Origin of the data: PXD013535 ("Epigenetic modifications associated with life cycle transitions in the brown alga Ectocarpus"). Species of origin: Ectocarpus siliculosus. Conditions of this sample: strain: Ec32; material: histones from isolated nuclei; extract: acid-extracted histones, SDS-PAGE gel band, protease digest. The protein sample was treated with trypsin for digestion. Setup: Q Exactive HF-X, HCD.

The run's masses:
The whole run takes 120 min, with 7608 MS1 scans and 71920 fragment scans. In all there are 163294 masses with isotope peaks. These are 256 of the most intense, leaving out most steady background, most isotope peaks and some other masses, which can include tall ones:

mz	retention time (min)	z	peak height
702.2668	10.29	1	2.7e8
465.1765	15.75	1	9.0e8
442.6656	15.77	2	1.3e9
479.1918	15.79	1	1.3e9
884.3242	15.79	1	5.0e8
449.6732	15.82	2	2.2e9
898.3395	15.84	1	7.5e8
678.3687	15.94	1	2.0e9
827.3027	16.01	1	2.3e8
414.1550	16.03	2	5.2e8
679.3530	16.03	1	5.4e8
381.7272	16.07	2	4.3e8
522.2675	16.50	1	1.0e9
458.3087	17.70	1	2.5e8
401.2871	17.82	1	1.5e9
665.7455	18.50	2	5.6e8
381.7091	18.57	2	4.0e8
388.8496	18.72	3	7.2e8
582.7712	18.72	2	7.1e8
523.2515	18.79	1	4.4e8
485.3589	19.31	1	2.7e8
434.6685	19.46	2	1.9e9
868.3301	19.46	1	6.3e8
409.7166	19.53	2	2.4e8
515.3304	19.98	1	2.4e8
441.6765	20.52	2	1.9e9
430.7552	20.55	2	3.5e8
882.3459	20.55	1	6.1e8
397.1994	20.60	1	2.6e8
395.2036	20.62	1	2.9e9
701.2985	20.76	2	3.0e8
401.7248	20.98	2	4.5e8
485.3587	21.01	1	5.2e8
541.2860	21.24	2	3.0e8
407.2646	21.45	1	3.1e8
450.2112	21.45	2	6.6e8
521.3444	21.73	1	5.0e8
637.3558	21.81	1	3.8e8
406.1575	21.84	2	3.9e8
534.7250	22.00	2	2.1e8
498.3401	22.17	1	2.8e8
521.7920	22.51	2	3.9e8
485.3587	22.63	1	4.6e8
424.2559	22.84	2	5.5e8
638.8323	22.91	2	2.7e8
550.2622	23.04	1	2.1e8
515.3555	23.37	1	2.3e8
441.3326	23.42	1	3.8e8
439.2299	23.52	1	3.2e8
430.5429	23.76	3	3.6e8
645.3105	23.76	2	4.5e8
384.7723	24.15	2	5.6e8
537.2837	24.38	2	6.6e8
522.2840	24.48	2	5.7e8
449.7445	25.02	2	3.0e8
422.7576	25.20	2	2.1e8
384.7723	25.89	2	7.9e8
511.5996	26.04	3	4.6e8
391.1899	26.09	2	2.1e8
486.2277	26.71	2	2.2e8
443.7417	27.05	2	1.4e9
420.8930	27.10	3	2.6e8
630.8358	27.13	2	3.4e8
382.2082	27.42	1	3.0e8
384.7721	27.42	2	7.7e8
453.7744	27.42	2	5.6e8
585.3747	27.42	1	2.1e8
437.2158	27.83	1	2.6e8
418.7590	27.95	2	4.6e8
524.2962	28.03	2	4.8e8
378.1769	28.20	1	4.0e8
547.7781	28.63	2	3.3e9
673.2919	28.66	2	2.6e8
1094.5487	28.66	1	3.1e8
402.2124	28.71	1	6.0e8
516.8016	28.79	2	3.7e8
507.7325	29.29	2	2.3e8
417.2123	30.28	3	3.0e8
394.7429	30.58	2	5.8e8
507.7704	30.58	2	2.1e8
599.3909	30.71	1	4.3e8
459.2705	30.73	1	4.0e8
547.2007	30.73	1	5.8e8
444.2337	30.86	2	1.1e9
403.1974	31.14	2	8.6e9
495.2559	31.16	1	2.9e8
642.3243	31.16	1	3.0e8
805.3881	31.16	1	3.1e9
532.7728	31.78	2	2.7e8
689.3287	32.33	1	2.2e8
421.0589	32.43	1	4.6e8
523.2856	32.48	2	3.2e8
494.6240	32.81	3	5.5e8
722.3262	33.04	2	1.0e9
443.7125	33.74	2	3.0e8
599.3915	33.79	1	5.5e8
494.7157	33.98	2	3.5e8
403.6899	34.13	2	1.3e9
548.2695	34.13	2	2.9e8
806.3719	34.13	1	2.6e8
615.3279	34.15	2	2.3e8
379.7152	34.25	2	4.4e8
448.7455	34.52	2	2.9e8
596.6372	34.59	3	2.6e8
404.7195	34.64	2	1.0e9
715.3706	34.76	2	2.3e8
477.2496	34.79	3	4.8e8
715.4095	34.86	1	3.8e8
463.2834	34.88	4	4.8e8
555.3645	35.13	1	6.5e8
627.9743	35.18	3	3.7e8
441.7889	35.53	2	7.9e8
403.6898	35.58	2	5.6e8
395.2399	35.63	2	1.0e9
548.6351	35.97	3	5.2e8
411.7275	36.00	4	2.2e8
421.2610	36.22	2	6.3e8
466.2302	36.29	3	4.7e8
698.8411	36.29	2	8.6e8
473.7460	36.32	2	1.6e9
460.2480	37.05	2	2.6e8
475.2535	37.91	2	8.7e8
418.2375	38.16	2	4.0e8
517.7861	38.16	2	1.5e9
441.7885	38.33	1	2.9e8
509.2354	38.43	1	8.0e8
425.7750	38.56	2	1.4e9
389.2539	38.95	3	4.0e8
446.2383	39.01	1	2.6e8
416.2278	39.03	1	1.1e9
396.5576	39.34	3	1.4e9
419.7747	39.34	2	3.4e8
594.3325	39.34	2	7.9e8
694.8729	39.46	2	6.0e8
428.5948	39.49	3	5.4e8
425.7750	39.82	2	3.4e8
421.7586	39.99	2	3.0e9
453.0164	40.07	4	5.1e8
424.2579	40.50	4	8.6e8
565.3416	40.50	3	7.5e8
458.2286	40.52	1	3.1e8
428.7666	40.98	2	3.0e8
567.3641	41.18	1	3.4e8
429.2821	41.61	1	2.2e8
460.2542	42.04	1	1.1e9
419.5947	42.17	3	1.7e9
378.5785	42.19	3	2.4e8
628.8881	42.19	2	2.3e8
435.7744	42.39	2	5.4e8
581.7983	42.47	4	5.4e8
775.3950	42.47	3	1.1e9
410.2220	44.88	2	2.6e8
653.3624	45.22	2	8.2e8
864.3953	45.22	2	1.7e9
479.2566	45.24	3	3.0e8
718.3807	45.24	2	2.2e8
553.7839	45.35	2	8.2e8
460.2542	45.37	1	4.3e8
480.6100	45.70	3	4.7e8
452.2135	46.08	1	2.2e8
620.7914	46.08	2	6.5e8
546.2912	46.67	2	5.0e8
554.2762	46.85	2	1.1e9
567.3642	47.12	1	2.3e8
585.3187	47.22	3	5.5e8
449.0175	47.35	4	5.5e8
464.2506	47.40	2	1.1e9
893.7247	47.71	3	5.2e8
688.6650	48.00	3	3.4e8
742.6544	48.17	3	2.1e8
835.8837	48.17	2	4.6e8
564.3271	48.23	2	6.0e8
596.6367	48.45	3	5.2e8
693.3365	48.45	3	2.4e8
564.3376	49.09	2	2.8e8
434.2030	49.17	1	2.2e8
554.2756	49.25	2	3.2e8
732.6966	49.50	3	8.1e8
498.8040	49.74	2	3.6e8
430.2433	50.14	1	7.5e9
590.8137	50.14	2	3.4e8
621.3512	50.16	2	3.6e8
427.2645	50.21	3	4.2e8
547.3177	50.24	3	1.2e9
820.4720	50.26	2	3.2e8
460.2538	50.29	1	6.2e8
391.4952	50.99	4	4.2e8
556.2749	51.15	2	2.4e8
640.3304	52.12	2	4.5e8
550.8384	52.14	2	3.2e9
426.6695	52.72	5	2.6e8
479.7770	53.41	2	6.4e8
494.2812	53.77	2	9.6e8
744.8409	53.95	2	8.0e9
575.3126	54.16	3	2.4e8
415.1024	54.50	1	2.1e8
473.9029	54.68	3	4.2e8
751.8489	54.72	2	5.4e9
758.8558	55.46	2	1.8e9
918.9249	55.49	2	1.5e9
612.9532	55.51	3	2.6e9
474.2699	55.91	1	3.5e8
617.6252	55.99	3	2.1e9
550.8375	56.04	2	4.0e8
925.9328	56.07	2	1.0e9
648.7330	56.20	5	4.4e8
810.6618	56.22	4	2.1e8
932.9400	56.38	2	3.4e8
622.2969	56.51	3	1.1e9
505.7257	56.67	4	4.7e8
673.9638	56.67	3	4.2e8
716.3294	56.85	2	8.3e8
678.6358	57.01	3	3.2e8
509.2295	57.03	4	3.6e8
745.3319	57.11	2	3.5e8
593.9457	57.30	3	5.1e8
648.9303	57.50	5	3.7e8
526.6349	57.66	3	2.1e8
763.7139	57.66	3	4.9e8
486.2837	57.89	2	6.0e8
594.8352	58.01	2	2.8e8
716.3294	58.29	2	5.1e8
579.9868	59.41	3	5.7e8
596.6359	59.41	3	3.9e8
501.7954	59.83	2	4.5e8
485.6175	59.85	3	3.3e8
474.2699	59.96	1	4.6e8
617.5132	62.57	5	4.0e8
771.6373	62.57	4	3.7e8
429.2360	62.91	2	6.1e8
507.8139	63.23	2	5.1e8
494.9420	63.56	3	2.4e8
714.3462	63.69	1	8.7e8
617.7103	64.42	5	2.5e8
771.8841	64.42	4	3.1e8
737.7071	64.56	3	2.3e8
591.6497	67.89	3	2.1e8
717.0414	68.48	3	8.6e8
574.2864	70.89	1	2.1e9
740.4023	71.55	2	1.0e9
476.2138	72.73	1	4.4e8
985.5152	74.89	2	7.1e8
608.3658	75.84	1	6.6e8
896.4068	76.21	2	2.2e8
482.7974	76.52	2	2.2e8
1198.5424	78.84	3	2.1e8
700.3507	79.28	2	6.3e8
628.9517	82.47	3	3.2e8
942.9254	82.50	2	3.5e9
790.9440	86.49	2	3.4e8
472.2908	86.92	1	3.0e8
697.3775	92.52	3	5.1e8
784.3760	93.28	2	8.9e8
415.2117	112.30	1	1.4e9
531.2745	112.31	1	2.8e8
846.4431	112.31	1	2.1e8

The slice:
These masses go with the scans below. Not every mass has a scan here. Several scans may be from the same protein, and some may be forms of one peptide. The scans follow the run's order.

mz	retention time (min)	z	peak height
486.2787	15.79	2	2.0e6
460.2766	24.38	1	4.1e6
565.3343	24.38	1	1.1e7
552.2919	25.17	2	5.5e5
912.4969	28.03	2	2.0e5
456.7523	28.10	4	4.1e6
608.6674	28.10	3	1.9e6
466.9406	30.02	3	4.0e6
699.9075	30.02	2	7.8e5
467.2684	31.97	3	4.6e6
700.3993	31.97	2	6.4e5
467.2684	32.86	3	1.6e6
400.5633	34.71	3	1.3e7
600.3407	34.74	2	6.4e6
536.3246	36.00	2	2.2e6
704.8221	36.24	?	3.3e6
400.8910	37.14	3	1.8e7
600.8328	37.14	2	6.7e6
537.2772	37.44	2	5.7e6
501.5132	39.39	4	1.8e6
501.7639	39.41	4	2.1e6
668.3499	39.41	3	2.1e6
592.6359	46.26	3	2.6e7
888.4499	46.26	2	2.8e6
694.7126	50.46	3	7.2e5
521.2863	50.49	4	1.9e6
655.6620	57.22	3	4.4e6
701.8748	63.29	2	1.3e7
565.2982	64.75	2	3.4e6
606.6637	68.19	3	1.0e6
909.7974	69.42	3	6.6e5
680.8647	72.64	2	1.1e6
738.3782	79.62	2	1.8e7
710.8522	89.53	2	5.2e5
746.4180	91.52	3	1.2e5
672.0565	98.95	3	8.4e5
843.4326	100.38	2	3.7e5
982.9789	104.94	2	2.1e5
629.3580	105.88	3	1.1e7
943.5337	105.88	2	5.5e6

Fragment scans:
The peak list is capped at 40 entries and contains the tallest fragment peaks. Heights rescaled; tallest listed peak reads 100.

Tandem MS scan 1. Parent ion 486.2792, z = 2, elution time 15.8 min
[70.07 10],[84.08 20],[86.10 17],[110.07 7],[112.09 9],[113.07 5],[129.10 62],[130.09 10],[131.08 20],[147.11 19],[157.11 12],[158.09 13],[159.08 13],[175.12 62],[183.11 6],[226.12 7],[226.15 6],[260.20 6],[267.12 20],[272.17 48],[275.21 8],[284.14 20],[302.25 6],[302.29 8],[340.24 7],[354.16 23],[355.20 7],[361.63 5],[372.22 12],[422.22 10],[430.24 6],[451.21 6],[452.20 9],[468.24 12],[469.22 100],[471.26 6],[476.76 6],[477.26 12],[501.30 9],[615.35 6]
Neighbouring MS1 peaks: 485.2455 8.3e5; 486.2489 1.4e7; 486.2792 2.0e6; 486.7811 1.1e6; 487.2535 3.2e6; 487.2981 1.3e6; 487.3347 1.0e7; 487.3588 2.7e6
Peaks accounted for: 147.11 y1 +K, 275.21 y2 +K, 501.30 y4 +PE, 615.35 y5 +N, 372.22 y6^2 +K, 471.26 b4, 129.10 y1-18, 130.09 y1-17, 70.07 immonium P, 84.08 immonium K-17, 86.10 immonium L/I
Matches:
1. LDKNPEKK, probability 0.90

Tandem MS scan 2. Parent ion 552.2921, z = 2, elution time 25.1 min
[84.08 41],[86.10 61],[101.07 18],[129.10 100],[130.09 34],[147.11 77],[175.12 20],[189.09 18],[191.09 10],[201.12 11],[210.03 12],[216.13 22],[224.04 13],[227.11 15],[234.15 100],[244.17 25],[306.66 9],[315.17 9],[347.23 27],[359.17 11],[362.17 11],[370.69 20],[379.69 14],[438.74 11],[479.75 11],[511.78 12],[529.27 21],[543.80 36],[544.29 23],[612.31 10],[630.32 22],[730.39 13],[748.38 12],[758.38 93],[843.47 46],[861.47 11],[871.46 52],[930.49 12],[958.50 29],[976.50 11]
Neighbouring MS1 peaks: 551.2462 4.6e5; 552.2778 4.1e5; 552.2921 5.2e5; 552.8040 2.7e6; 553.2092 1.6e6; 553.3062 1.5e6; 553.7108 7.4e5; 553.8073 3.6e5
Peaks accounted for: 147.11 y1 +K, 244.17 y2 +P, 129.10 y1-18, 130.09 y1-17, 191.09 a2, 84.08 immonium K-17, 86.10 immonium L/I
Matches:
1. M(+15.99)AGELKDVPK, probability 0.60
2. anything else, probability 0.40
Looks chimeric with: SRDGLTQLSK/2 at m/z 552.80, with 234.15 y2, 347.23 y3, 359.17 b3, 529.27 b5, 630.32 b6, 758.38 b7, 861.47 y8, 871.46 b8, 958.50 b9

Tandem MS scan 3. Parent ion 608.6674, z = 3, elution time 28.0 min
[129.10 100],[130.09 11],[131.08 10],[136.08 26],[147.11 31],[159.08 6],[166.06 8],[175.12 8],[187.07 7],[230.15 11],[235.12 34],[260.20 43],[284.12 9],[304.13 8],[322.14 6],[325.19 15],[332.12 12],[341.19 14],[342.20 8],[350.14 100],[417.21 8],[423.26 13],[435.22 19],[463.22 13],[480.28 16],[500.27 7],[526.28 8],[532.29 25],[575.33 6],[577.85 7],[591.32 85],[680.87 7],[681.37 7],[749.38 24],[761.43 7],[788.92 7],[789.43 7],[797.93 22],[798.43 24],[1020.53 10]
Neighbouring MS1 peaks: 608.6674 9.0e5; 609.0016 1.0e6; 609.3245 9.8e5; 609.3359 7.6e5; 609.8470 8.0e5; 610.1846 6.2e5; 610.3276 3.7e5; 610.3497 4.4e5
Peaks accounted for: 147.11 y1 +K, 341.19 y3 +HG, 749.38 y7, 1020.53 y10 +GTI, 680.87 y13^2 +INI, 797.93 y15^2 +PH, 532.29 y15^3, 230.15 b2 +TK, 129.10 y1-18, 130.09 y1-17, 788.92 y15-18^2, 681.37 y13^2 isotope, 798.43 y15^2 isotope
Matches:
1. TKPHINIGTIGHVDHGK, probability 0.90

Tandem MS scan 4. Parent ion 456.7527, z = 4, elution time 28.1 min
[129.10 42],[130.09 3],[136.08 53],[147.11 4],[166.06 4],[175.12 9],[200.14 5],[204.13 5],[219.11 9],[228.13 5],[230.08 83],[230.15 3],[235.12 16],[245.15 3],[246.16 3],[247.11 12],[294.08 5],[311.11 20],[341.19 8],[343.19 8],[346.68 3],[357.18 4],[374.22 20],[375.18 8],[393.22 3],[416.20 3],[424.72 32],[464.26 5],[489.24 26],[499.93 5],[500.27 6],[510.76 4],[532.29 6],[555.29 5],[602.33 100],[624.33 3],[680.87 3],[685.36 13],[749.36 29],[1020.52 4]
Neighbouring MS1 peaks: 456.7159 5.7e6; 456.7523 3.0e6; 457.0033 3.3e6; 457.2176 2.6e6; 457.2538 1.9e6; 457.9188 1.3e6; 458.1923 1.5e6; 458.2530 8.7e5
The same neutral mass as scan 3, at another charge and at about the same time. The peaks in common include that scan's b2, y1, y3, y7, y10, y13^2 and y15^3.
Peaks accounted for: 147.11 y1 +K, 204.13 y2 +G, 341.19 y3 +H, 555.29 y5 +VD, 346.68 y6^2 +H, 749.36 y7 +G, 1020.52 y10 +GTI, 510.76 y10^2, 624.33 y12^2 +NI, 680.87 y13^2 +I, 499.93 y14^3 +H, 532.29 y15^3 +P, 230.15 b2 +TK, 464.26 b4 +PH, 129.10 y1-18, 130.09 y1-17, 500.27 y14^3 isotope
Matches:
1. TKPHINIGTIGHVDHGK, probability 0.99

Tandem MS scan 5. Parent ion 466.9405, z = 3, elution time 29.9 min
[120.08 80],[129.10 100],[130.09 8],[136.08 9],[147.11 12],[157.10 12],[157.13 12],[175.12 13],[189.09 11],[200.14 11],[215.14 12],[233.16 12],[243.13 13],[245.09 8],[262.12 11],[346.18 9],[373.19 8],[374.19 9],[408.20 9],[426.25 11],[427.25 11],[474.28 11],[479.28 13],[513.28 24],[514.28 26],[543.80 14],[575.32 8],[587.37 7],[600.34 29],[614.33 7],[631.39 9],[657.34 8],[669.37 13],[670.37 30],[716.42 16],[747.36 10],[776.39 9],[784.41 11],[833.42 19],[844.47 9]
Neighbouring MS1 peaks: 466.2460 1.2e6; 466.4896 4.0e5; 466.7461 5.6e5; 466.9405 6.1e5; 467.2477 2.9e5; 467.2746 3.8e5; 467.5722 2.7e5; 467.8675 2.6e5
Peaks accounted for: 175.12 y1 +R, 346.18 y3 +NG, 474.28 y4 +K, 587.37 y5 +I, 716.42 y6 +E, 844.47 y7 +Q, 479.28 y8^2 +L, 543.80 y9^2 +E, 600.34 y10^2 +L, 200.14 b2 +AK
Matches:
1. AKLELQEIKNGR, probability 0.99

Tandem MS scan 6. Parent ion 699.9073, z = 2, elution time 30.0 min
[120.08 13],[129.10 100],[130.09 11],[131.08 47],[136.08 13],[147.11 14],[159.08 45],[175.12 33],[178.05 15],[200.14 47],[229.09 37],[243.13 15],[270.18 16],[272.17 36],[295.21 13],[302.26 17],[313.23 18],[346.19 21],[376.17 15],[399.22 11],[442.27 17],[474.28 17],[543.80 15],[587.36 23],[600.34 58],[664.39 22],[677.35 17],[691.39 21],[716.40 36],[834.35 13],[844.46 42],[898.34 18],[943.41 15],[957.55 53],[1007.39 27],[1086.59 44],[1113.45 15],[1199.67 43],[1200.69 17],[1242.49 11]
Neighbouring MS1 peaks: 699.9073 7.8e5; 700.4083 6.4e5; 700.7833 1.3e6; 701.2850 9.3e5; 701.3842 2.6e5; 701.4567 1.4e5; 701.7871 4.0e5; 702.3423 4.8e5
The same neutral mass as scan 5, at another charge and at about the same time. Recurring here: that scan's y1, y3, y4, y5, y6, y7, y9^2 and y10^2.
Peaks accounted for: 175.12 y1 +R, 346.19 y3 +NG, 474.28 y4 +K, 587.36 y5 +I, 716.40 y6 +E, 844.46 y7 +Q, 957.55 y8 +L, 1086.59 y9 +E, 543.80 y9^2, 1199.67 y10 +L, 600.34 y10^2, 664.39 y11^2 +K, 200.14 b2 +AK, 313.23 b3 +L, 442.27 b4 +E, 295.21 b3-18, 691.39 precursor-17^2, 243.13 internal LE
Matches:
1. AKLELQEIKNGR, probability 0.99

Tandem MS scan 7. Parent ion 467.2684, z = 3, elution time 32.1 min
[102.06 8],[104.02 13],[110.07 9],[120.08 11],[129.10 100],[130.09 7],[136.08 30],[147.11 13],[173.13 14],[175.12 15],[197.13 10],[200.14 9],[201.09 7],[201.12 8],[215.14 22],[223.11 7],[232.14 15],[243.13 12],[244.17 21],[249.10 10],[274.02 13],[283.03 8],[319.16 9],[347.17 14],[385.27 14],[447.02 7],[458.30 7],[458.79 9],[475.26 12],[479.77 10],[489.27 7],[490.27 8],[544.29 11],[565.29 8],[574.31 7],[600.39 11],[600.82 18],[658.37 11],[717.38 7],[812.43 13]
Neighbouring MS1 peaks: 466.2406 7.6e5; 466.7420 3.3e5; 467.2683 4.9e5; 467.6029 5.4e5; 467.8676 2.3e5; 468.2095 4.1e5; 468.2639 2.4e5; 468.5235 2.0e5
Compared with scan 6, this peptide measures about 0.98 Da heavier. The peaks in common include scan 6's b2 and y1. Shifted by that mass, divided by the ion's charge: that scan's y3 to 347.17, y4 to 475.26, y6 to 717.38, y9^2 to 544.29.
Peaks accounted for: 175.12 y1 +R, 232.14 y2 +G, 347.17 y3 +N(+0.98), 475.26 y4 +K, 717.38 y6 +EI, 479.77 y8^2 +LQ, 544.29 y9^2 +E, 200.14 b2 +AK, 102.06 immonium E
Matches:
1. AKLELQEIKN(+0.98)GR, probability 0.99

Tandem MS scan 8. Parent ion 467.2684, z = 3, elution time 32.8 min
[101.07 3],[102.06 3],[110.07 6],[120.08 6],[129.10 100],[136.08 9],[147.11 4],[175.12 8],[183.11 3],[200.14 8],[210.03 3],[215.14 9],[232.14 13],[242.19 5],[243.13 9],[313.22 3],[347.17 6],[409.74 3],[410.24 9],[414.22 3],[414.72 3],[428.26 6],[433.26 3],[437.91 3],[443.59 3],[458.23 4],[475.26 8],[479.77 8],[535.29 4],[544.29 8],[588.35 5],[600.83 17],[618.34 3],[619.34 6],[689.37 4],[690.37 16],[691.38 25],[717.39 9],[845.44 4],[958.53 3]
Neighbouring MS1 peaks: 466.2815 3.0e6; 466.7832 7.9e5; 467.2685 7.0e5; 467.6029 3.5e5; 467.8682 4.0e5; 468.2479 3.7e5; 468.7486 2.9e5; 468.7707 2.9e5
The same precursor as scan 7. Recurring here: that scan's b2, y1, y2, y3, y4, y6, y8^2 and y9^2.
Peaks accounted for: 175.12 y1 +R, 232.14 y2 +G, 347.17 y3 +N(+0.98), 475.26 y4 +K, 588.35 y5 +I, 717.39 y6 +E, 845.44 y7 +Q, 958.53 y8 +L, 479.77 y8^2, 544.29 y9^2 +E, 600.83 y10^2 +L, 443.59 y11^3 +K, 200.14 b2 +AK, 313.22 b3 +L, 414.22 y7-18^2, 414.72 y7-17^2, 535.29 y9-18^2, 183.11 b2-17, 101.07 immonium Q, 102.06 immonium E
Matches:
1. AKLELQEIKN(+0.98)GR, probability 0.99

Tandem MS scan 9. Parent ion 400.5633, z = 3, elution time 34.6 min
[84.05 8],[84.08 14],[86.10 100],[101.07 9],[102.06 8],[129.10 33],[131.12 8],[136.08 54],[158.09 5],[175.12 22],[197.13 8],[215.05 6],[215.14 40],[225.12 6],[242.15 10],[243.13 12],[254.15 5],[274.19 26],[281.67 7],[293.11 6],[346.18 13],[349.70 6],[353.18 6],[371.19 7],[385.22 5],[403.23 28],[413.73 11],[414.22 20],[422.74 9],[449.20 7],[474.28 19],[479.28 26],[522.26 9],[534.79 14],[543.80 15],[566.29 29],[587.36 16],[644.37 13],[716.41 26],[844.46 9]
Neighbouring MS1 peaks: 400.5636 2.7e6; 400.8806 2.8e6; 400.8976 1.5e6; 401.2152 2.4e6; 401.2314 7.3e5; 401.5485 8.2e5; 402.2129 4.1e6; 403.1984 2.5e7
Relative to scan 5, the neutral mass is about 199.13 Da lighter. The peaks in common include scan 5's y1, y3, y4, y5, y6, y7, y8^2 and y9^2.
Peaks accounted for: 175.12 y1 +R, 346.18 y3 +NG, 474.28 y4 +K, 587.36 y5 +I, 716.41 y6 +E, 844.46 y7 +Q, 422.74 y7^2, 479.28 y8^2 +L, 543.80 y9^2 +E, 243.13 b2 +LE, 158.09 y1-17, 349.70 y6-18^2, 413.73 y7-18^2, 414.22 y7-17^2, 534.79 y9-18^2, 225.12 b2-18, 215.14 a2, 242.15 internal LQ, 353.18 internal ELQ-18, 371.19 internal ELQ, 84.05 immonium E-18, 84.08 immonium K-17, 86.10 immonium L/I, 101.07 immonium Q, 102.06 immonium E
Matches:
1. LELQEIKNGR, probability 0.99

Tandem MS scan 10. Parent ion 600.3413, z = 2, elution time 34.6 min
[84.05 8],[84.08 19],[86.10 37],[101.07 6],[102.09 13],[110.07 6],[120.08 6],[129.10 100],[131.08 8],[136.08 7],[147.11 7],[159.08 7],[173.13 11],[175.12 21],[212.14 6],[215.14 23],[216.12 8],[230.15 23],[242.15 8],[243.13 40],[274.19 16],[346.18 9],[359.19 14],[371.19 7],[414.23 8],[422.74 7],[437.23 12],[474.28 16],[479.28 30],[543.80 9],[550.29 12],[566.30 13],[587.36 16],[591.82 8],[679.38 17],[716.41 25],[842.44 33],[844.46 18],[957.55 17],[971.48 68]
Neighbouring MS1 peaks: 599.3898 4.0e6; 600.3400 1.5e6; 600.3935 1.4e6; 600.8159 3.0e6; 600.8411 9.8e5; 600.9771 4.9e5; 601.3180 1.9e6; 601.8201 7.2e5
Same neutral mass as scan 9, at another charge and at about the same time. The peaks in common include scan 9's y3, y4, y5, y6, y7, y7^2, y8^2 and y9^2.
Peaks accounted for: 175.12 y1 +R, 346.18 y3 +NG, 474.28 y4 +K, 587.36 y5 +I, 716.41 y6 +E, 844.46 y7 +Q, 422.74 y7^2, 957.55 y8 +L, 479.28 y8^2, 543.80 y9^2 +E, 243.13 b2 +LE, 414.23 y7-17^2, 215.14 a2, 371.19 internal ELQ, 84.05 immonium E-18, 84.08 immonium K-17, 86.10 immonium L/I, 101.07 immonium Q
Matches:
1. LELQEIKNGR, probability 0.99
Looks chimeric with: TKEYLYEVR/2 at m/z 600.82, with 230.15 b2, 274.19 y2, 359.19 b3, 566.30 y4, 679.38 y5, 842.44 y6, 971.48 y7

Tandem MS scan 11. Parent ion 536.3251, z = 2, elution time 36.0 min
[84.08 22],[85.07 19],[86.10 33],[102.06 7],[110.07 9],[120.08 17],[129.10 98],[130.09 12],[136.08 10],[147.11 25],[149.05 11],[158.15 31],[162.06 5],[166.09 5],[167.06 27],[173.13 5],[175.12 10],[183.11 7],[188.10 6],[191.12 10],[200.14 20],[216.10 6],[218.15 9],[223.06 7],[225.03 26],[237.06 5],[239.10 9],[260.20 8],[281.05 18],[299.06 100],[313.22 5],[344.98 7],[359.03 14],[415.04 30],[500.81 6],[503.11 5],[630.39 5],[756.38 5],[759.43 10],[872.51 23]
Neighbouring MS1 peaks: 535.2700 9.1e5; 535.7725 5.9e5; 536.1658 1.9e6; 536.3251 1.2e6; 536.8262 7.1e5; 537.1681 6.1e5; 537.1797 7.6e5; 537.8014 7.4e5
Against scan 5, this peptide measures about 327.16 Da lighter. The peaks in common include that scan's b2. Shifted by that mass: that scan's y4 to 147.11 (y1 here), y5 to 260.20 (y2 here).
Peaks accounted for: 147.11 y1 +K, 260.20 y2 +I, 630.39 y5 +LQE, 759.43 y6 +E, 872.51 y7 +L, 500.81 y8^2 +K, 200.14 b2 +AK, 313.22 b3 +L, 129.10 y1-18, 130.09 y1-17, 183.11 b2-17, 84.08 immonium K-17, 86.10 immonium L/I, 102.06 immonium E
Matches:
1. AKLELQEIK, probability 0.99

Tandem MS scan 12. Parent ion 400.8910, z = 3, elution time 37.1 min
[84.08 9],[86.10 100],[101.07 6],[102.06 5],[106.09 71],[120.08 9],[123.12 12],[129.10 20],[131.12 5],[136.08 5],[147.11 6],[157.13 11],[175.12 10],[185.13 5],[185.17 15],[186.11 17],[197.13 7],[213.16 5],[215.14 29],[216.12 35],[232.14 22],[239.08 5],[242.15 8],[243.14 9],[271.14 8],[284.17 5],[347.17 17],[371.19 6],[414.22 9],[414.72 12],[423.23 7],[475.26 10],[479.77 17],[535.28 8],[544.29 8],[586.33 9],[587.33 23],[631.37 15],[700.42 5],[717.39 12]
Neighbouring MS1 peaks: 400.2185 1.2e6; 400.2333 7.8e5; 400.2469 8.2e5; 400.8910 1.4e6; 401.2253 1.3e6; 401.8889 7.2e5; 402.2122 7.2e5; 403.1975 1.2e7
Compared with scan 9, the neutral mass is about 0.98 Da heavier. Recurring here: scan 9's y1. Shifted by that mass, divided by the ion's charge: scan 9's y3 to 347.17, y4 to 475.26, y6 to 717.39, y7^2 to 423.23, y8^2 to 479.77.
Peaks accounted for: 175.12 y1 +R, 232.14 y2 +G, 347.17 y3 +N(+0.98), 475.26 y4 +K, 717.39 y6 +EI, 423.23 y7^2 +Q, 479.77 y8^2 +L, 544.29 y9^2 +E, 414.22 y7-18^2, 414.72 y7-17^2, 535.28 y9-18^2, 215.14 a2, 242.15 internal LQ, 371.19 internal ELQ, 84.08 immonium K-17, 86.10 immonium L/I, 101.07 immonium Q, 102.06 immonium E
Matches:
1. LELQEIKN(+0.98)GR, probability 0.99

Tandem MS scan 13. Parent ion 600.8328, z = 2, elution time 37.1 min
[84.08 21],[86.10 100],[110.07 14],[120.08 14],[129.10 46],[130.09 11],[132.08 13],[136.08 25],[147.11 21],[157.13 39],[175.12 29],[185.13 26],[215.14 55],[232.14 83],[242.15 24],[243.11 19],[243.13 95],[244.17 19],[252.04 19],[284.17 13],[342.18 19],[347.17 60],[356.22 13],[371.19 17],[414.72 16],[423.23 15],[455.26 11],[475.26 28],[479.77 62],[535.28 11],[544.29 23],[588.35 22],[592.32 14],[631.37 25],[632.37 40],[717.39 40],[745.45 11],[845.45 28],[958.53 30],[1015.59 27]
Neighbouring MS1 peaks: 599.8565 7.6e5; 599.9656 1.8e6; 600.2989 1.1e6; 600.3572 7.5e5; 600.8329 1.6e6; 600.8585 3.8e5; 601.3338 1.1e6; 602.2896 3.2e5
The same neutral mass as scan 12, in a different charge state and at about the same time. Recurring here: scan 12's y1, y2, y3, y4, y6, y7^2, y8^2 and y9^2.
Peaks accounted for: 175.12 y1 +R, 232.14 y2 +G, 347.17 y3 +N(+0.98), 475.26 y4 +K, 588.35 y5 +I, 717.39 y6 +E, 845.45 y7 +Q, 423.23 y7^2, 958.53 y8 +L, 479.77 y8^2, 544.29 y9^2 +E, 243.13 b2 +LE, 356.22 b3 +L, 414.72 y7-17^2, 535.28 y9-18^2, 215.14 a2, 592.32 precursor-17^2, 242.15 internal LQ, 371.19 internal ELQ, 84.08 immonium K-17, 86.10 immonium L/I
Matches:
1. LELQEIKN(+0.98)GR, probability 0.99

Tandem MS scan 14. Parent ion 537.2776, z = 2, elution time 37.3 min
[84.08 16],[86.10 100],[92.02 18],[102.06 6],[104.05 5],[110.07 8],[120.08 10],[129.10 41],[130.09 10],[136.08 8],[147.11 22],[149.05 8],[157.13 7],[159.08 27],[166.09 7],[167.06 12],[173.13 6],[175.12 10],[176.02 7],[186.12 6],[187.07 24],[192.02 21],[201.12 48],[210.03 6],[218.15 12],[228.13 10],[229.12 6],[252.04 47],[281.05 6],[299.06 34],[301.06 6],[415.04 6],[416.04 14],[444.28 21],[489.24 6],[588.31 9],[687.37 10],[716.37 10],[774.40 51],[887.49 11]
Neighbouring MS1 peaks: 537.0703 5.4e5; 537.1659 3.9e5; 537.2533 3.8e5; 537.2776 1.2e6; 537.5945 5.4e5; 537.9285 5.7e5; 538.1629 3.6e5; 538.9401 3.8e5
Peaks accounted for: 147.11 y1 +K, 444.28 y4 +PSI, 687.37 y6 +NE, 774.40 y7 +S, 887.49 y8 +I, 187.07 b2 +DA, 129.10 y1-18, 130.09 y1-17, 159.08 a2, 84.08 immonium K-17, 86.10 immonium L/I, 102.06 immonium E
Matches:
1. DAISNEPSIK, probability 0.99

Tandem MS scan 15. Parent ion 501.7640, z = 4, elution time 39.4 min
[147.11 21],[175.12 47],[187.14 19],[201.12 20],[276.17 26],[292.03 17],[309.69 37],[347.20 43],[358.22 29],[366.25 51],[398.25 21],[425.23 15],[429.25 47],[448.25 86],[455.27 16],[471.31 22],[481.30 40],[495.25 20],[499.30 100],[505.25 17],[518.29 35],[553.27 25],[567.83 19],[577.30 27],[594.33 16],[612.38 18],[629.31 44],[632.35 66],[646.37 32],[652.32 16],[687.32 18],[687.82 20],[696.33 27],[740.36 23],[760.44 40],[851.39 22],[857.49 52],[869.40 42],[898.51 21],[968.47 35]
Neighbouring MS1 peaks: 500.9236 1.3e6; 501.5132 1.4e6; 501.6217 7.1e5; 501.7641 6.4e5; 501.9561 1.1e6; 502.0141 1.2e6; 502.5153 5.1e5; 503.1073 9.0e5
Peaks accounted for: 175.12 y1 +R, 276.17 y2 +T, 347.20 y3 +A, 448.25 y4 +T, 577.30 y5 +E, 740.36 y6 +Y, 869.40 y7 +E, 968.47 y8 +V, 553.27 y9^2 +H, 696.33 y12^2 +NTA, 398.25 b4, 499.30 b5 +T, 612.38 b6 +I, 898.51 b9 +NTA, 518.29 b10^2 +H, 567.83 b11^2 +V, 632.35 b12^2 +E, 851.39 y7-18, 687.82 y12-17^2, 471.31 a5
Matches:
1. ARGITINTAHVEYETATR picked at isotope +1, probability 0.99

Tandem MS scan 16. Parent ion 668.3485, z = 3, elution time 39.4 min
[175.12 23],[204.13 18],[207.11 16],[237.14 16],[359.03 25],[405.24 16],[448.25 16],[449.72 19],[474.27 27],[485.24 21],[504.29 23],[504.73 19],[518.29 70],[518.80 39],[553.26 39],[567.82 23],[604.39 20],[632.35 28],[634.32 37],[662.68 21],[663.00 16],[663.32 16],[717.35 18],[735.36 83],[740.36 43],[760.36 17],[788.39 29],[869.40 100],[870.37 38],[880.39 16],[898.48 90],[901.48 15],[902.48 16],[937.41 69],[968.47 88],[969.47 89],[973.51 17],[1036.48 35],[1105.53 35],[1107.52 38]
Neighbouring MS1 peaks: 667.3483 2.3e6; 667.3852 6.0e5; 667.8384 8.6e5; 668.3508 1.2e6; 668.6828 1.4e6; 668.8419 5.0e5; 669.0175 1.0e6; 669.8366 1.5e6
Peaks accounted for: 175.12 y1 +R, 448.25 y4 +TAT, 740.36 y6 +YE, 869.40 y7 +E, 968.47 y8 +V, 1105.53 y9 +H, 518.29 b10^2, 567.82 b11^2 +V, 632.35 b12^2 +E, 405.24 b8-18^2, 662.68 precursor-17^3, 969.47 y8 isotope
Matches:
1. ARGITINTAHVEYETATR, probability 0.90

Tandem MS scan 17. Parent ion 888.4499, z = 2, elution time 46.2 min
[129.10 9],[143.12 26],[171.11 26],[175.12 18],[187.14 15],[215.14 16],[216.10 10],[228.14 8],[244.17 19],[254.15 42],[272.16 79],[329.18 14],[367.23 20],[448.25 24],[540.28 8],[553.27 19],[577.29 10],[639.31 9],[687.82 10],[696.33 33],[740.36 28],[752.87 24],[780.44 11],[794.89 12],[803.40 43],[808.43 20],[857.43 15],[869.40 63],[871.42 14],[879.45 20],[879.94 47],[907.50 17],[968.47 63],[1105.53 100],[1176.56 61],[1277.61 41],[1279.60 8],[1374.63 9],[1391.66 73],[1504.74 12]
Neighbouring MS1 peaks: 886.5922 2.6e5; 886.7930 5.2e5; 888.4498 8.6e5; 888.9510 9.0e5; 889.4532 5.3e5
Relative to scan 16, the neutral mass is about 227.14 Da lighter. The peaks in common include that scan's y1, y4, y6, y7, y8 and y9.
Peaks accounted for: 175.12 y1 +R, 448.25 y4 +TAT, 577.29 y5 +E, 740.36 y6 +Y, 869.40 y7 +E, 968.47 y8 +V, 1105.53 y9 +H, 553.27 y9^2, 1176.56 y10 +A, 1277.61 y11 +T, 639.31 y11^2, 1391.66 y12 +N, 696.33 y12^2, 1504.74 y13 +I, 752.87 y13^2, 803.40 y14^2 +T, 171.11 b2 +GI, 272.16 b3 +T, 808.43 b8, 907.50 b9 +V, 1374.63 y12-17, 687.82 y12-17^2, 794.89 y14-17^2, 254.15 b3-18, 367.23 b4-18, 143.12 a2, 244.17 a3, 879.45 precursor-18^2, 879.94 precursor-17^2, 187.14 internal IT-28, 215.14 internal IT, 216.10 internal NT, 228.14 internal IN, 329.18 internal TIN
Matches:
1. GITINTAHVEYETATR, probability 0.99

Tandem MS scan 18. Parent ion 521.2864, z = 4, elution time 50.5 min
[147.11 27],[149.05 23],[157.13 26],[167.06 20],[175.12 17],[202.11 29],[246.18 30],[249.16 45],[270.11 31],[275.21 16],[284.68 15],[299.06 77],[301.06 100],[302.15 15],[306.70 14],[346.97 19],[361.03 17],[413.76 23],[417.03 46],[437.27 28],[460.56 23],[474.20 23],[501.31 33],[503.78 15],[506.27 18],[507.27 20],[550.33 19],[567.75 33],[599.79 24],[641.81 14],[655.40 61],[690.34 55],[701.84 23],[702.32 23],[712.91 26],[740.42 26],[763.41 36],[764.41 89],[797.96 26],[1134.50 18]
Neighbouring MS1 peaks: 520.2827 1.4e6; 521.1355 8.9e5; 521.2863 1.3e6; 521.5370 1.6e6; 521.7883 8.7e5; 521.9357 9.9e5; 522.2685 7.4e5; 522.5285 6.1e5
Against scan 1, this peptide measures about 1110.57 Da heavier. Shared peaks include scan 1's y1, y2 and y4.
Peaks accounted for: 147.11 y1 +K, 275.21 y2 +K, 501.31 y4 +PE, 550.33 y9^2, 655.40 y11^2 +PL, 437.27 y11^3, 712.91 y12^2 +D, 797.96 y14^2 +GI
Matches:
1. APGDFGIDPLKLDKNPEKK, probability 0.90

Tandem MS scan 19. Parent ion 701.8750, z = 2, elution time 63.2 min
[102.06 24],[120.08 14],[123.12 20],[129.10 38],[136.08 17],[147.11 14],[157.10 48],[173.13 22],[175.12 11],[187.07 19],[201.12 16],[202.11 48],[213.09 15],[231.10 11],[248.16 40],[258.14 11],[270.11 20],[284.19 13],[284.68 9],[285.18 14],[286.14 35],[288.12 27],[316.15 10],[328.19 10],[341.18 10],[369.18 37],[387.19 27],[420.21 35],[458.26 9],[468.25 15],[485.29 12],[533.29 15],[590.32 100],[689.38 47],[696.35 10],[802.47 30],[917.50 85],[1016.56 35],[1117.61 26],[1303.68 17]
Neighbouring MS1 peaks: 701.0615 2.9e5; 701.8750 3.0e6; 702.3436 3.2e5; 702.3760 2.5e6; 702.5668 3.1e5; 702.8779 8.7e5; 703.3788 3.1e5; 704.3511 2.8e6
Peaks accounted for: 147.11 y1 +K, 248.16 y2 +T, 420.21 y4 +GD, 533.29 y5 +L, 590.32 y6 +G, 689.38 y7 +V, 802.47 y8 +L, 917.50 y9 +D, 1016.56 y10 +V, 1117.61 y11 +T, 1303.68 y13 +GE, 157.10 b2 +VG, 286.14 b3 +E, 387.19 b4 +T, 369.18 b4-18, 468.25 b5-18, 696.35 b7-18, 129.10 a2, 258.14 a3, 173.13 internal TV-28, 187.07 internal GE, 201.12 internal TV, 213.09 internal ET-18, 231.10 internal ET, 270.11 internal GET-18, 288.12 internal GET, 316.15 internal TVD, 328.19 internal VDL, 102.06 immonium E
Matches:
1. VGETVDLVGLGDTK, probability 0.99

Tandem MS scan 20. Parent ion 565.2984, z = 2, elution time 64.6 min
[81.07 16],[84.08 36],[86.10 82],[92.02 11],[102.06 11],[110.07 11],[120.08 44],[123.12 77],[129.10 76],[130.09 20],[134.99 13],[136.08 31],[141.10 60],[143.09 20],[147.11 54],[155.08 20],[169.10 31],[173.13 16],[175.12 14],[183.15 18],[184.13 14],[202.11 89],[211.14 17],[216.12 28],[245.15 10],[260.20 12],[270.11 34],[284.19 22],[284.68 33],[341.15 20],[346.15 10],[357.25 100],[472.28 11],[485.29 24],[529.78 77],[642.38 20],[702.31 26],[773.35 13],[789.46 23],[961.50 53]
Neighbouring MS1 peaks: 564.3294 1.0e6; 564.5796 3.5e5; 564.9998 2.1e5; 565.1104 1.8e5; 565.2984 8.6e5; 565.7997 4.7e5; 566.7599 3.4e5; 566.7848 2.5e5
Peaks accounted for: 147.11 y1 +K, 260.20 y2 +L, 357.25 y3 +P, 472.28 y4 +D, 642.38 y6 +GI, 789.46 y7 +F, 961.50 y9 +GD, 529.78 y10^2 +P, 169.10 b2 +AP, 341.15 b4 +GD, 773.35 b8, 129.10 y1-18, 130.09 y1-17, 141.10 a2, 155.08 internal PG, 183.15 internal PL-28, 211.14 internal PL, 270.11 internal PGD, 84.08 immonium K-17, 86.10 immonium L/I, 120.08 immonium F
Matches:
1. APGDFGIDPLK, probability 0.99

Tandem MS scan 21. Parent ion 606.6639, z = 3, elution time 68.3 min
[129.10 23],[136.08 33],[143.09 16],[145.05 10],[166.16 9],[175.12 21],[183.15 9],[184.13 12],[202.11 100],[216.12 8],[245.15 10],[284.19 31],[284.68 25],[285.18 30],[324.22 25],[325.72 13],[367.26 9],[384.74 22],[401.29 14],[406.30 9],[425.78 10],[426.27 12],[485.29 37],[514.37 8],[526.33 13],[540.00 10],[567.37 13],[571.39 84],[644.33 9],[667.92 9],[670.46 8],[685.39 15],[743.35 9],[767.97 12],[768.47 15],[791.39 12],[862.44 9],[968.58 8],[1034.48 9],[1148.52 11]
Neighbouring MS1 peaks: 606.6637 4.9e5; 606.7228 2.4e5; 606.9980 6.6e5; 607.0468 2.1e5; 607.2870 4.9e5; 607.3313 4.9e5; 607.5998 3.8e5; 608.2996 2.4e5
Peaks accounted for: 175.12 y1 +R, 401.29 y3 +LL, 514.37 y4 +I, 571.39 y5 +G, 670.46 y6 +V, 644.33 b6, 791.39 b7 +F, 862.44 b8 +A, 1034.48 b10 +GD, 1148.52 b11 +N
Matches:
1. KTLDEGFAGDNVGILLR, probability 0.99

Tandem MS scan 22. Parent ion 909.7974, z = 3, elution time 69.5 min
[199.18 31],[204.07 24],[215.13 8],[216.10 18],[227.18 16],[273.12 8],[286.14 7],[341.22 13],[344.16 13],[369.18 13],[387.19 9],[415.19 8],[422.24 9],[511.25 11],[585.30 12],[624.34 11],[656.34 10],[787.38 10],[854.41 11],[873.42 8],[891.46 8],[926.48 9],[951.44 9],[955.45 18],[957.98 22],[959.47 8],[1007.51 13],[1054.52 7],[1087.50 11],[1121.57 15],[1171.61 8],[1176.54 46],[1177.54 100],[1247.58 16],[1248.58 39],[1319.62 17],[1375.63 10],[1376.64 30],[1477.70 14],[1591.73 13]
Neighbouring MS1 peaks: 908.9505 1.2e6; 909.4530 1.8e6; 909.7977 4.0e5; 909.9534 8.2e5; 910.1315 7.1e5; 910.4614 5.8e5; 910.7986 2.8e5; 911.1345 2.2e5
Peaks accounted for: 422.24 y3 +FQK, 854.41 y7, 955.45 y8 +T, 1054.52 y9 +V, 957.98 y18^2, 1007.51 y19^2 +V, 1121.57 y21^2 +DL, 286.14 b3 +VGE, 387.19 b4 +T, 891.46 y8-64, 369.18 b4-18
Matches:
1. VGETVDLVGLGDTKSTTVTGVEM(+15.99)FQK, probability 0.90
Looks chimeric with: LINTGAAPEYMAYQFK/2 at m/z 908.95, with 227.18 b2, 341.22 b3, 585.30 y4, 656.34 y5, 787.38 y6, 1176.54 y9, 1247.58 y10, 1375.63 y12

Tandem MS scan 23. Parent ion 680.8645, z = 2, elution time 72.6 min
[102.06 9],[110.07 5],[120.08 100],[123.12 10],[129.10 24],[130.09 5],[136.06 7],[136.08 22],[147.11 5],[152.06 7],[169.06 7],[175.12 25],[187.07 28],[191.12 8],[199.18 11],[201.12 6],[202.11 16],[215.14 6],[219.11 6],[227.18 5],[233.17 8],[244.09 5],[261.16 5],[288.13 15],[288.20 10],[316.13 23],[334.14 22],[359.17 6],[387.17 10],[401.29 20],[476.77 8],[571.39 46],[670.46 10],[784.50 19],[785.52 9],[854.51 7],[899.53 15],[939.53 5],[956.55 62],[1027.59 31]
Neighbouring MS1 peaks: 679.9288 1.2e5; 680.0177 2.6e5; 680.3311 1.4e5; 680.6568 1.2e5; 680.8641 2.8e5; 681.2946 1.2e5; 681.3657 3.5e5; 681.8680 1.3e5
Compared with scan 21, the neutral mass is about 457.26 Da lighter. Shared peaks include that scan's y1, y3, y5 and y6. Shifted by that mass: that scan's b6 to 187.07 (b2 here), b7 to 334.14 (b3 here).
Peaks accounted for: 175.12 y1 +R, 288.20 y2 +L, 401.29 y3 +L, 571.39 y5 +GI, 670.46 y6 +V, 784.50 y7 +N, 899.53 y8 +D, 956.55 y9 +G, 1027.59 y10 +A, 187.07 b2 +EG, 334.14 b3 +F, 939.53 y9-17, 169.06 b2-18, 316.13 b3-18, 387.17 b4-18, 102.06 a1, 191.12 internal FA-28, 199.18 internal IL-28, 219.11 internal FA, 227.18 internal IL, 244.09 internal AGD, 120.08 immonium F
Matches:
1. EGFAGDNVGILLR, probability 0.99

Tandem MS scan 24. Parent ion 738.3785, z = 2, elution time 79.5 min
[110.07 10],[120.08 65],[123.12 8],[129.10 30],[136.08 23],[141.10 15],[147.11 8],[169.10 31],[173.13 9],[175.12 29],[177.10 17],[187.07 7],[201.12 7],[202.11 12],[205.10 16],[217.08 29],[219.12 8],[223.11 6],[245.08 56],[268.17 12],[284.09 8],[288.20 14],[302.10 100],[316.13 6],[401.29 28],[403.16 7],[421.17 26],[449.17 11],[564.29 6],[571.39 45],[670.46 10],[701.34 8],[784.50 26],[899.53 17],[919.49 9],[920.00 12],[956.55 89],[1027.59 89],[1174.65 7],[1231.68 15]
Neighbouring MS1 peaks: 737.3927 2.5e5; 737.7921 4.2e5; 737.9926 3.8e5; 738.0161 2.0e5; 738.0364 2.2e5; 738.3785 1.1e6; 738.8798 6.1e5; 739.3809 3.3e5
Compared with scan 23, the neutral mass is about 115.03 Da heavier. Recurring here: scan 23's y2, y3, y5, y6, y7, y8, y9 and y10. Moved by the same mass: scan 23's b2 to 302.10 (b3 here), b3 to 449.17 (b4 here).
Peaks accounted for: 175.12 y1 +R, 288.20 y2 +L, 401.29 y3 +L, 571.39 y5 +GI, 670.46 y6 +V, 784.50 y7 +N, 899.53 y8 +D, 956.55 y9 +G, 1027.59 y10 +A, 1174.65 y11 +F, 1231.68 y12 +G, 245.08 b2 +DE, 302.10 b3 +G, 449.17 b4 +F, 284.09 b3-18, 217.08 a2, 421.17 a4, 177.10 internal GF-28, 187.07 internal EG, 205.10 internal GF, 219.12 internal FA, 120.08 immonium F
Matches:
1. DEGFAGDNVGILLR, probability 0.99

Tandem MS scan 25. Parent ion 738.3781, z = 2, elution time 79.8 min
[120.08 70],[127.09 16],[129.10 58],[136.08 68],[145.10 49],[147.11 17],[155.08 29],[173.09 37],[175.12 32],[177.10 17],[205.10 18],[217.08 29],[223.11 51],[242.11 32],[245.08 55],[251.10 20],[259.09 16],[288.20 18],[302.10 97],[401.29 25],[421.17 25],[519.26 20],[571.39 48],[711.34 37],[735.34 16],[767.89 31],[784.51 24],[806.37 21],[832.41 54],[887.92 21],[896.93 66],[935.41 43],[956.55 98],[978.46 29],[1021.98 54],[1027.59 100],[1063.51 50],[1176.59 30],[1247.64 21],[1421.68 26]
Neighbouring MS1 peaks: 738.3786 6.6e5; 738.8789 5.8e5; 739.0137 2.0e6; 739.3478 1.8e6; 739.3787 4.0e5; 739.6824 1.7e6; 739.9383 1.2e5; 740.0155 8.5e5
The same precursor as scan 24 and at about the same time. Recurring here: scan 24's b3, y1, y2, y3, y5, y7, y9 and y10.
Peaks accounted for: 175.12 y1 +R, 288.20 y2 +L, 401.29 y3 +L, 571.39 y5 +GI, 784.51 y7 +NV, 956.55 y9 +GD, 1027.59 y10 +A, 245.08 b2 +DE, 302.10 b3 +G, 217.08 a2, 120.08 immonium F
Matches:
1. DEGFAGDNVGILLR, probability 0.99

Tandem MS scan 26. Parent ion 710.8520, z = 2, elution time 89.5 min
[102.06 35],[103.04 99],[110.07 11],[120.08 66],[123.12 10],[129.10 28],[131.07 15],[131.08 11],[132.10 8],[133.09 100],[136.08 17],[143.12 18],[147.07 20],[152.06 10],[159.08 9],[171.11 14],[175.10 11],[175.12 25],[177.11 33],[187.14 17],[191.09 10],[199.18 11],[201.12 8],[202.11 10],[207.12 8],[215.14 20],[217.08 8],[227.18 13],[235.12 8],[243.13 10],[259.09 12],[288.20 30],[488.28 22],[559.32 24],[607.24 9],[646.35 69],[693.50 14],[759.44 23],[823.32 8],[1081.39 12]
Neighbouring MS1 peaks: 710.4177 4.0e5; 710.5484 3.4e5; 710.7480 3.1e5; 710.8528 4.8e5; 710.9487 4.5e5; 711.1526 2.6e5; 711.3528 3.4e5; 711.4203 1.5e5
Peaks accounted for: 132.10 y1 +L, 215.14 b2 +TL, 227.18 y2-18, 187.14 a2, 102.06 immonium E, 120.08 immonium F
Matches:
1. TLDEGFAGDNVGIL, probability 0.50
2. anything else, probability 0.50

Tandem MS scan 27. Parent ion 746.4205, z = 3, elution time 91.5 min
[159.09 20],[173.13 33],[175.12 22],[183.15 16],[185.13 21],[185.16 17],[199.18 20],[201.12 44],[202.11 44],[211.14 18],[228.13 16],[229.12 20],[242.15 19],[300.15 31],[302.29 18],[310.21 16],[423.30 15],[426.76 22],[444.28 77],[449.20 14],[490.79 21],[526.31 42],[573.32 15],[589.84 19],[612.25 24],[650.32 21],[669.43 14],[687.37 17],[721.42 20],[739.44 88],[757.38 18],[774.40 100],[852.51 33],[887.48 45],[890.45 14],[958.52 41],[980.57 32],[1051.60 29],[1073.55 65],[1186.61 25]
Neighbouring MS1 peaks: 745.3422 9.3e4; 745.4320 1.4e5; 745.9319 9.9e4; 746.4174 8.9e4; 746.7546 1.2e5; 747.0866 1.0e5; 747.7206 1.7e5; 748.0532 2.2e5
Against scan 14, the neutral mass is about 1163.70 Da heavier. The peaks in common include scan 14's y4, y6, y7 and y8.
Peaks accounted for: 444.28 y4, 573.32 y5 +E, 687.37 y6 +N, 774.40 y7 +S, 887.48 y8 +I, 958.52 y9 +A, 1073.55 y10 +D, 1186.61 y11 +L, 211.14 b2 +IP, 423.30 b4 +IV, 739.44 b8, 852.51 b9 +L, 980.57 b10 +Q, 1051.60 b11 +A, 757.38 y7-17, 721.42 b8-18, 183.15 a2, 173.13 internal VT-28, 185.13 internal AL, 201.12 internal VT, 229.12 internal LD, 242.15 internal LQ, 300.15 internal ALD, 310.21 internal PIV
Matches:
1. IPIVTGSALQALDAISNEPSIK, probability 0.98

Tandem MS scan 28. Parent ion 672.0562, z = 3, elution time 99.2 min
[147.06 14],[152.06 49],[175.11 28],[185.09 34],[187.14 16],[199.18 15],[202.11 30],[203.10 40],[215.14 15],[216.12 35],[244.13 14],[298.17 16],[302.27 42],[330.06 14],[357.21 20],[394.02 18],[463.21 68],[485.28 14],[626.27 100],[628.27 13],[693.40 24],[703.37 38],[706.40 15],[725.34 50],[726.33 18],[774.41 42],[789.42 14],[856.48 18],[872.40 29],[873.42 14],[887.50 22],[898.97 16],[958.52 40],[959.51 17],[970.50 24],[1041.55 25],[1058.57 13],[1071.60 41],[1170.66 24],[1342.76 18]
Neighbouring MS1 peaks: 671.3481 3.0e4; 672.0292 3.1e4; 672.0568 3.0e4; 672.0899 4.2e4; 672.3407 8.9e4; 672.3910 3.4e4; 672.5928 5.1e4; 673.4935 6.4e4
Peaks accounted for: 703.37 y7, 774.41 y8 +A, 887.50 y9 +L, 958.52 y10 +A, 1071.60 y11 +L, 1170.66 y12 +V, 1342.76 y14 +TA, 203.10 b2 +TT, 185.09 b2-18, 298.17 b3-18, 175.11 a2, 357.21 internal LTAA
Matches:
1. TTLTAAITAVLALAGDANAKK, probability 0.90

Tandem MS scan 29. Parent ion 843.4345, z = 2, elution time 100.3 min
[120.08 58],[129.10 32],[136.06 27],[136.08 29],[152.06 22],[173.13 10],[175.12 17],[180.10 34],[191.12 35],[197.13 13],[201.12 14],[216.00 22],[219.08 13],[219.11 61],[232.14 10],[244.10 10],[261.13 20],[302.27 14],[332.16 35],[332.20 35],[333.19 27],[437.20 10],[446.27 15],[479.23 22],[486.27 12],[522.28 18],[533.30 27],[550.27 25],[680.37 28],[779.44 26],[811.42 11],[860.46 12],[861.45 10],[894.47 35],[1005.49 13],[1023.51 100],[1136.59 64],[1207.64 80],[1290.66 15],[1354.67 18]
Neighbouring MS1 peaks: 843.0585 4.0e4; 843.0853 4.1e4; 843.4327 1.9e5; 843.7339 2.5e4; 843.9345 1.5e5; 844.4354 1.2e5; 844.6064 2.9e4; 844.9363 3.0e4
Peaks accounted for: 175.12 y1 +R, 232.14 y2 +G, 333.19 y3 +T, 446.27 y4 +I, 533.30 y5 +S, 680.37 y6 +F, 779.44 y7 +V, 894.47 y8 +D, 1023.51 y9 +E, 1136.59 y10 +I, 1207.64 y11 +A, 1354.67 y12 +M(+15.99), 219.11 b2 +AF, 332.20 b3 +L, 479.23 b4 +M(+15.99), 550.27 b5 +A, 1005.49 y9-18, 486.27 b5-64, 191.12 a2, 522.28 a5, 173.13 internal SI-28, 201.12 internal SI, 219.08 internal M(+15.99)A, 261.13 internal LM(+15.99), 120.08 immonium F
Matches:
1. AFLM(+15.99)AIEDVFSITGR, probability 0.99

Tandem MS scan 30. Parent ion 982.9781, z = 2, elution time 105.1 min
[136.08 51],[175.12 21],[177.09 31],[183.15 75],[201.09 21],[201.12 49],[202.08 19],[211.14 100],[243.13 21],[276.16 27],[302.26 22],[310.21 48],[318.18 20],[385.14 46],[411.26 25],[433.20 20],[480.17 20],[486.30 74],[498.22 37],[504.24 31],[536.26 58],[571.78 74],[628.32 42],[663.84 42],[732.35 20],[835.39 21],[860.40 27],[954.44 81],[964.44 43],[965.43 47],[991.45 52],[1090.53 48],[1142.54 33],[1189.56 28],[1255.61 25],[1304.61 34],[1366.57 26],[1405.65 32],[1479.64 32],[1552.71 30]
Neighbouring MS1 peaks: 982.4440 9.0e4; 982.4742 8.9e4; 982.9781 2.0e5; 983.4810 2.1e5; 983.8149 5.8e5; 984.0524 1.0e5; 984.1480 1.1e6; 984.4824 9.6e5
Peaks accounted for: 177.09 y2 +TG, 276.16 y3 +V, 486.30 y5 +PI, 243.13 b2 +EL, 835.39 b7, 1366.57 b12, 1479.64 b13 +I, 964.44 b8-18, 965.43 b8-17, 310.21 internal PIV, 385.14 internal PGDD, 411.26 internal PIVT, 480.17 internal SNYD, 498.22 internal PGDDI, 136.08 immonium Y
Matches:
1. ELLSNYDFPGDDIPIVTG, probability 0.90

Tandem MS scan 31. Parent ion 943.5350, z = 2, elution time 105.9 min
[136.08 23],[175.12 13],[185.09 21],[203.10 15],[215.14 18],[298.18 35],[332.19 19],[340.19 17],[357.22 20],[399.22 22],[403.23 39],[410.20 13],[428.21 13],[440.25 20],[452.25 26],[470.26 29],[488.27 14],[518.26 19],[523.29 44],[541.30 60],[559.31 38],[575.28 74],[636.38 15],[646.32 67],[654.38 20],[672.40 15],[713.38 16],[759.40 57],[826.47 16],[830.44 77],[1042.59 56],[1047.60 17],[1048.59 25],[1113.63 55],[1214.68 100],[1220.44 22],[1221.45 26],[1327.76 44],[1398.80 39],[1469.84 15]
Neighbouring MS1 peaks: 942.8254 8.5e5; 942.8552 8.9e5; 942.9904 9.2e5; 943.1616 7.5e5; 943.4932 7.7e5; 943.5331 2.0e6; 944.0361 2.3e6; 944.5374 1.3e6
Compared with scan 28, the neutral mass is about 128.09 Da lighter. Recurring here: that scan's b2. Shifted by that mass: that scan's y7 to 575.28 (y6 here), y8 to 646.32 (y7 here), y9 to 759.40 (y8 here), y10 to 830.44 (y9 here), y12 to 1042.59 (y11 here).
Peaks accounted for: 332.19 y3 +NAK, 403.23 y4 +A, 518.26 y5 +D, 575.28 y6 +G, 646.32 y7 +A, 759.40 y8 +L, 830.44 y9 +A, 1042.59 y11 +VL, 1113.63 y12 +A, 1214.68 y13 +T, 1327.76 y14 +I, 1398.80 y15 +A, 1469.84 y16 +A, 203.10 b2 +TT, 488.27 b5 +LTA, 559.31 b6 +A, 672.40 b7 +I, 185.09 b2-18, 298.18 b3-18, 399.22 b4-18, 470.26 b5-18, 541.30 b6-18, 654.38 b7-18, 826.47 b9-18, 215.14 internal TL, 357.22 internal LTAA
Matches:
1. TTLTAAITAVLALAGDANAK, probability 0.99

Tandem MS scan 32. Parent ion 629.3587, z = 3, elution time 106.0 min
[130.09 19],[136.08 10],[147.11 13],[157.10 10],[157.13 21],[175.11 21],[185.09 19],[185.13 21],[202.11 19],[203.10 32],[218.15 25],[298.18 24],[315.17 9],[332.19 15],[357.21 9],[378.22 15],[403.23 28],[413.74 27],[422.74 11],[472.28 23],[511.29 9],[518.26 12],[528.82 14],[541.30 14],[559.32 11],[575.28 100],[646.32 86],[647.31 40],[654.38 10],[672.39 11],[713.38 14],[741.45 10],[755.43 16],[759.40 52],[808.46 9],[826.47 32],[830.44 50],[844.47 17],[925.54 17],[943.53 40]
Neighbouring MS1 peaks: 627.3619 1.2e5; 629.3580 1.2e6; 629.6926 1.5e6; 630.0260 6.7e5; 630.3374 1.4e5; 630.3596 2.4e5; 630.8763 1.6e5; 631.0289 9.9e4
The same neutral mass as scan 31, at another charge and at about the same time. Shared peaks include that scan's b7, y3, y4, y5, y6, y7, y8 and y9.
Peaks accounted for: 147.11 y1 +K, 218.15 y2 +A, 332.19 y3 +N, 403.23 y4 +A, 518.26 y5 +D, 575.28 y6 +G, 646.32 y7 +A, 759.40 y8 +L, 830.44 y9 +A, 203.10 b2 +TT, 672.39 b7, 844.47 b9 +TA, 130.09 y1-17, 315.17 y3-17, 185.09 b2-18, 298.18 b3-18, 541.30 b6-18, 654.38 b7-18, 755.43 b8-18, 826.47 b9-18, 925.54 b10-18, 175.11 a2, 943.53 precursor^2, 157.13 internal AI-28, 185.13 internal AI, 357.21 internal LTAA
Matches:
1. TTLTAAITAVLALAGDANAK, probability 0.99

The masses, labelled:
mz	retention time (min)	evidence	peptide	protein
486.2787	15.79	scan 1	LDKNPEKK	LHCP25
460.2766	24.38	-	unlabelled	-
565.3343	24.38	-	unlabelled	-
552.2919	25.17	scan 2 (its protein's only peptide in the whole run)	M(+15.99)AGELKDVPK (uncertain)	Tha4/Hcf106 protein (D7G5Q7), if the peptide is right (rests on one peptide)
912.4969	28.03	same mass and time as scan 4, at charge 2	TKPHINIGTIGHVDHGK	tufA
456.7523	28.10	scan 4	TKPHINIGTIGHVDHGK	tufA
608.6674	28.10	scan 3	TKPHINIGTIGHVDHGK	tufA
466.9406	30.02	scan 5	AKLELQEIKNGR	LHCP25
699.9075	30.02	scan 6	AKLELQEIKNGR	LHCP25
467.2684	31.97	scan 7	AKLELQEIKN(+0.98)GR	LHCP25
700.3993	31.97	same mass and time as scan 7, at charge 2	AKLELQEIKN(+0.98)GR	LHCP25
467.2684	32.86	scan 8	AKLELQEIKN(+0.98)GR	LHCP25
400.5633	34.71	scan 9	LELQEIKNGR	LHCP25
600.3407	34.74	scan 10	LELQEIKNGR	LHCP25
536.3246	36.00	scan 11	AKLELQEIK	LHCP25
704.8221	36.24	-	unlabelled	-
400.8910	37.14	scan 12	LELQEIKN(+0.98)GR	LHCP25
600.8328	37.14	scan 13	LELQEIKN(+0.98)GR	LHCP25
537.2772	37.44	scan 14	DAISNEPSIK	tufA
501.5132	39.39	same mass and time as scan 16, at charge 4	ARGITINTAHVEYETATR	tufA
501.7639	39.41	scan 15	ARGITINTAHVEYETATR picked at isotope +1	tufA
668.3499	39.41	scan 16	ARGITINTAHVEYETATR	tufA
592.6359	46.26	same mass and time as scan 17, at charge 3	GITINTAHVEYETATR	tufA
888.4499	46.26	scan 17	GITINTAHVEYETATR	tufA
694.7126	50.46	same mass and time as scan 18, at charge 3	APGDFGIDPLKLDKNPEKK	LHCP25
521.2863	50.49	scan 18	APGDFGIDPLKLDKNPEKK	LHCP25
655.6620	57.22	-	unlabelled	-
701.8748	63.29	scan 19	VGETVDLVGLGDTK	tufA
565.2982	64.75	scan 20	APGDFGIDPLK	LHCP25
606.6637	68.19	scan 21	KTLDEGFAGDNVGILLR	tufA
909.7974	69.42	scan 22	VGETVDLVGLGDTKSTTVTGVEM(+15.99)FQK	tufA
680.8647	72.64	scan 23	EGFAGDNVGILLR	tufA
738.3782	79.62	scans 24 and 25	DEGFAGDNVGILLR	tufA
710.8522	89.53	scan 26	TLDEGFAGDNVGIL (uncertain)	tufA, if the peptide is right
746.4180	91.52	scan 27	IPIVTGSALQALDAISNEPSIK	tufA
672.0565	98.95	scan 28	TTLTAAITAVLALAGDANAKK	tufA
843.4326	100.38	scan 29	AFLM(+15.99)AIEDVFSITGR	tufA
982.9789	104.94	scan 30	ELLSNYDFPGDDIPIVTG	tufA
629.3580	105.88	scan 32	TTLTAAITAVLALAGDANAK	tufA
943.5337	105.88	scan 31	TTLTAAITAVLALAGDANAK	tufA

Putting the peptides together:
- Scans 1, 5, 6, 7, 8, 9, 10, 11, 12, 13, 18 and 20: 6 peptides of Light harvesting complex protein (LHCP25, D8LDT7). These scans cover residues 166-196 of its 222 residues.
- Scans 3, 4, 14, 15, 16, 17, 19, 21, 22, 23, 24, 25, 27, 28, 29, 30, 31 and 32: 14 peptides of Elongation factor Tu, chloroplastic (tufA, D1J725). These scans cover residues 9-46, 58-75, 156-189, 220-234 and 249-290 of its 409 residues. Scan 26 may belong here too.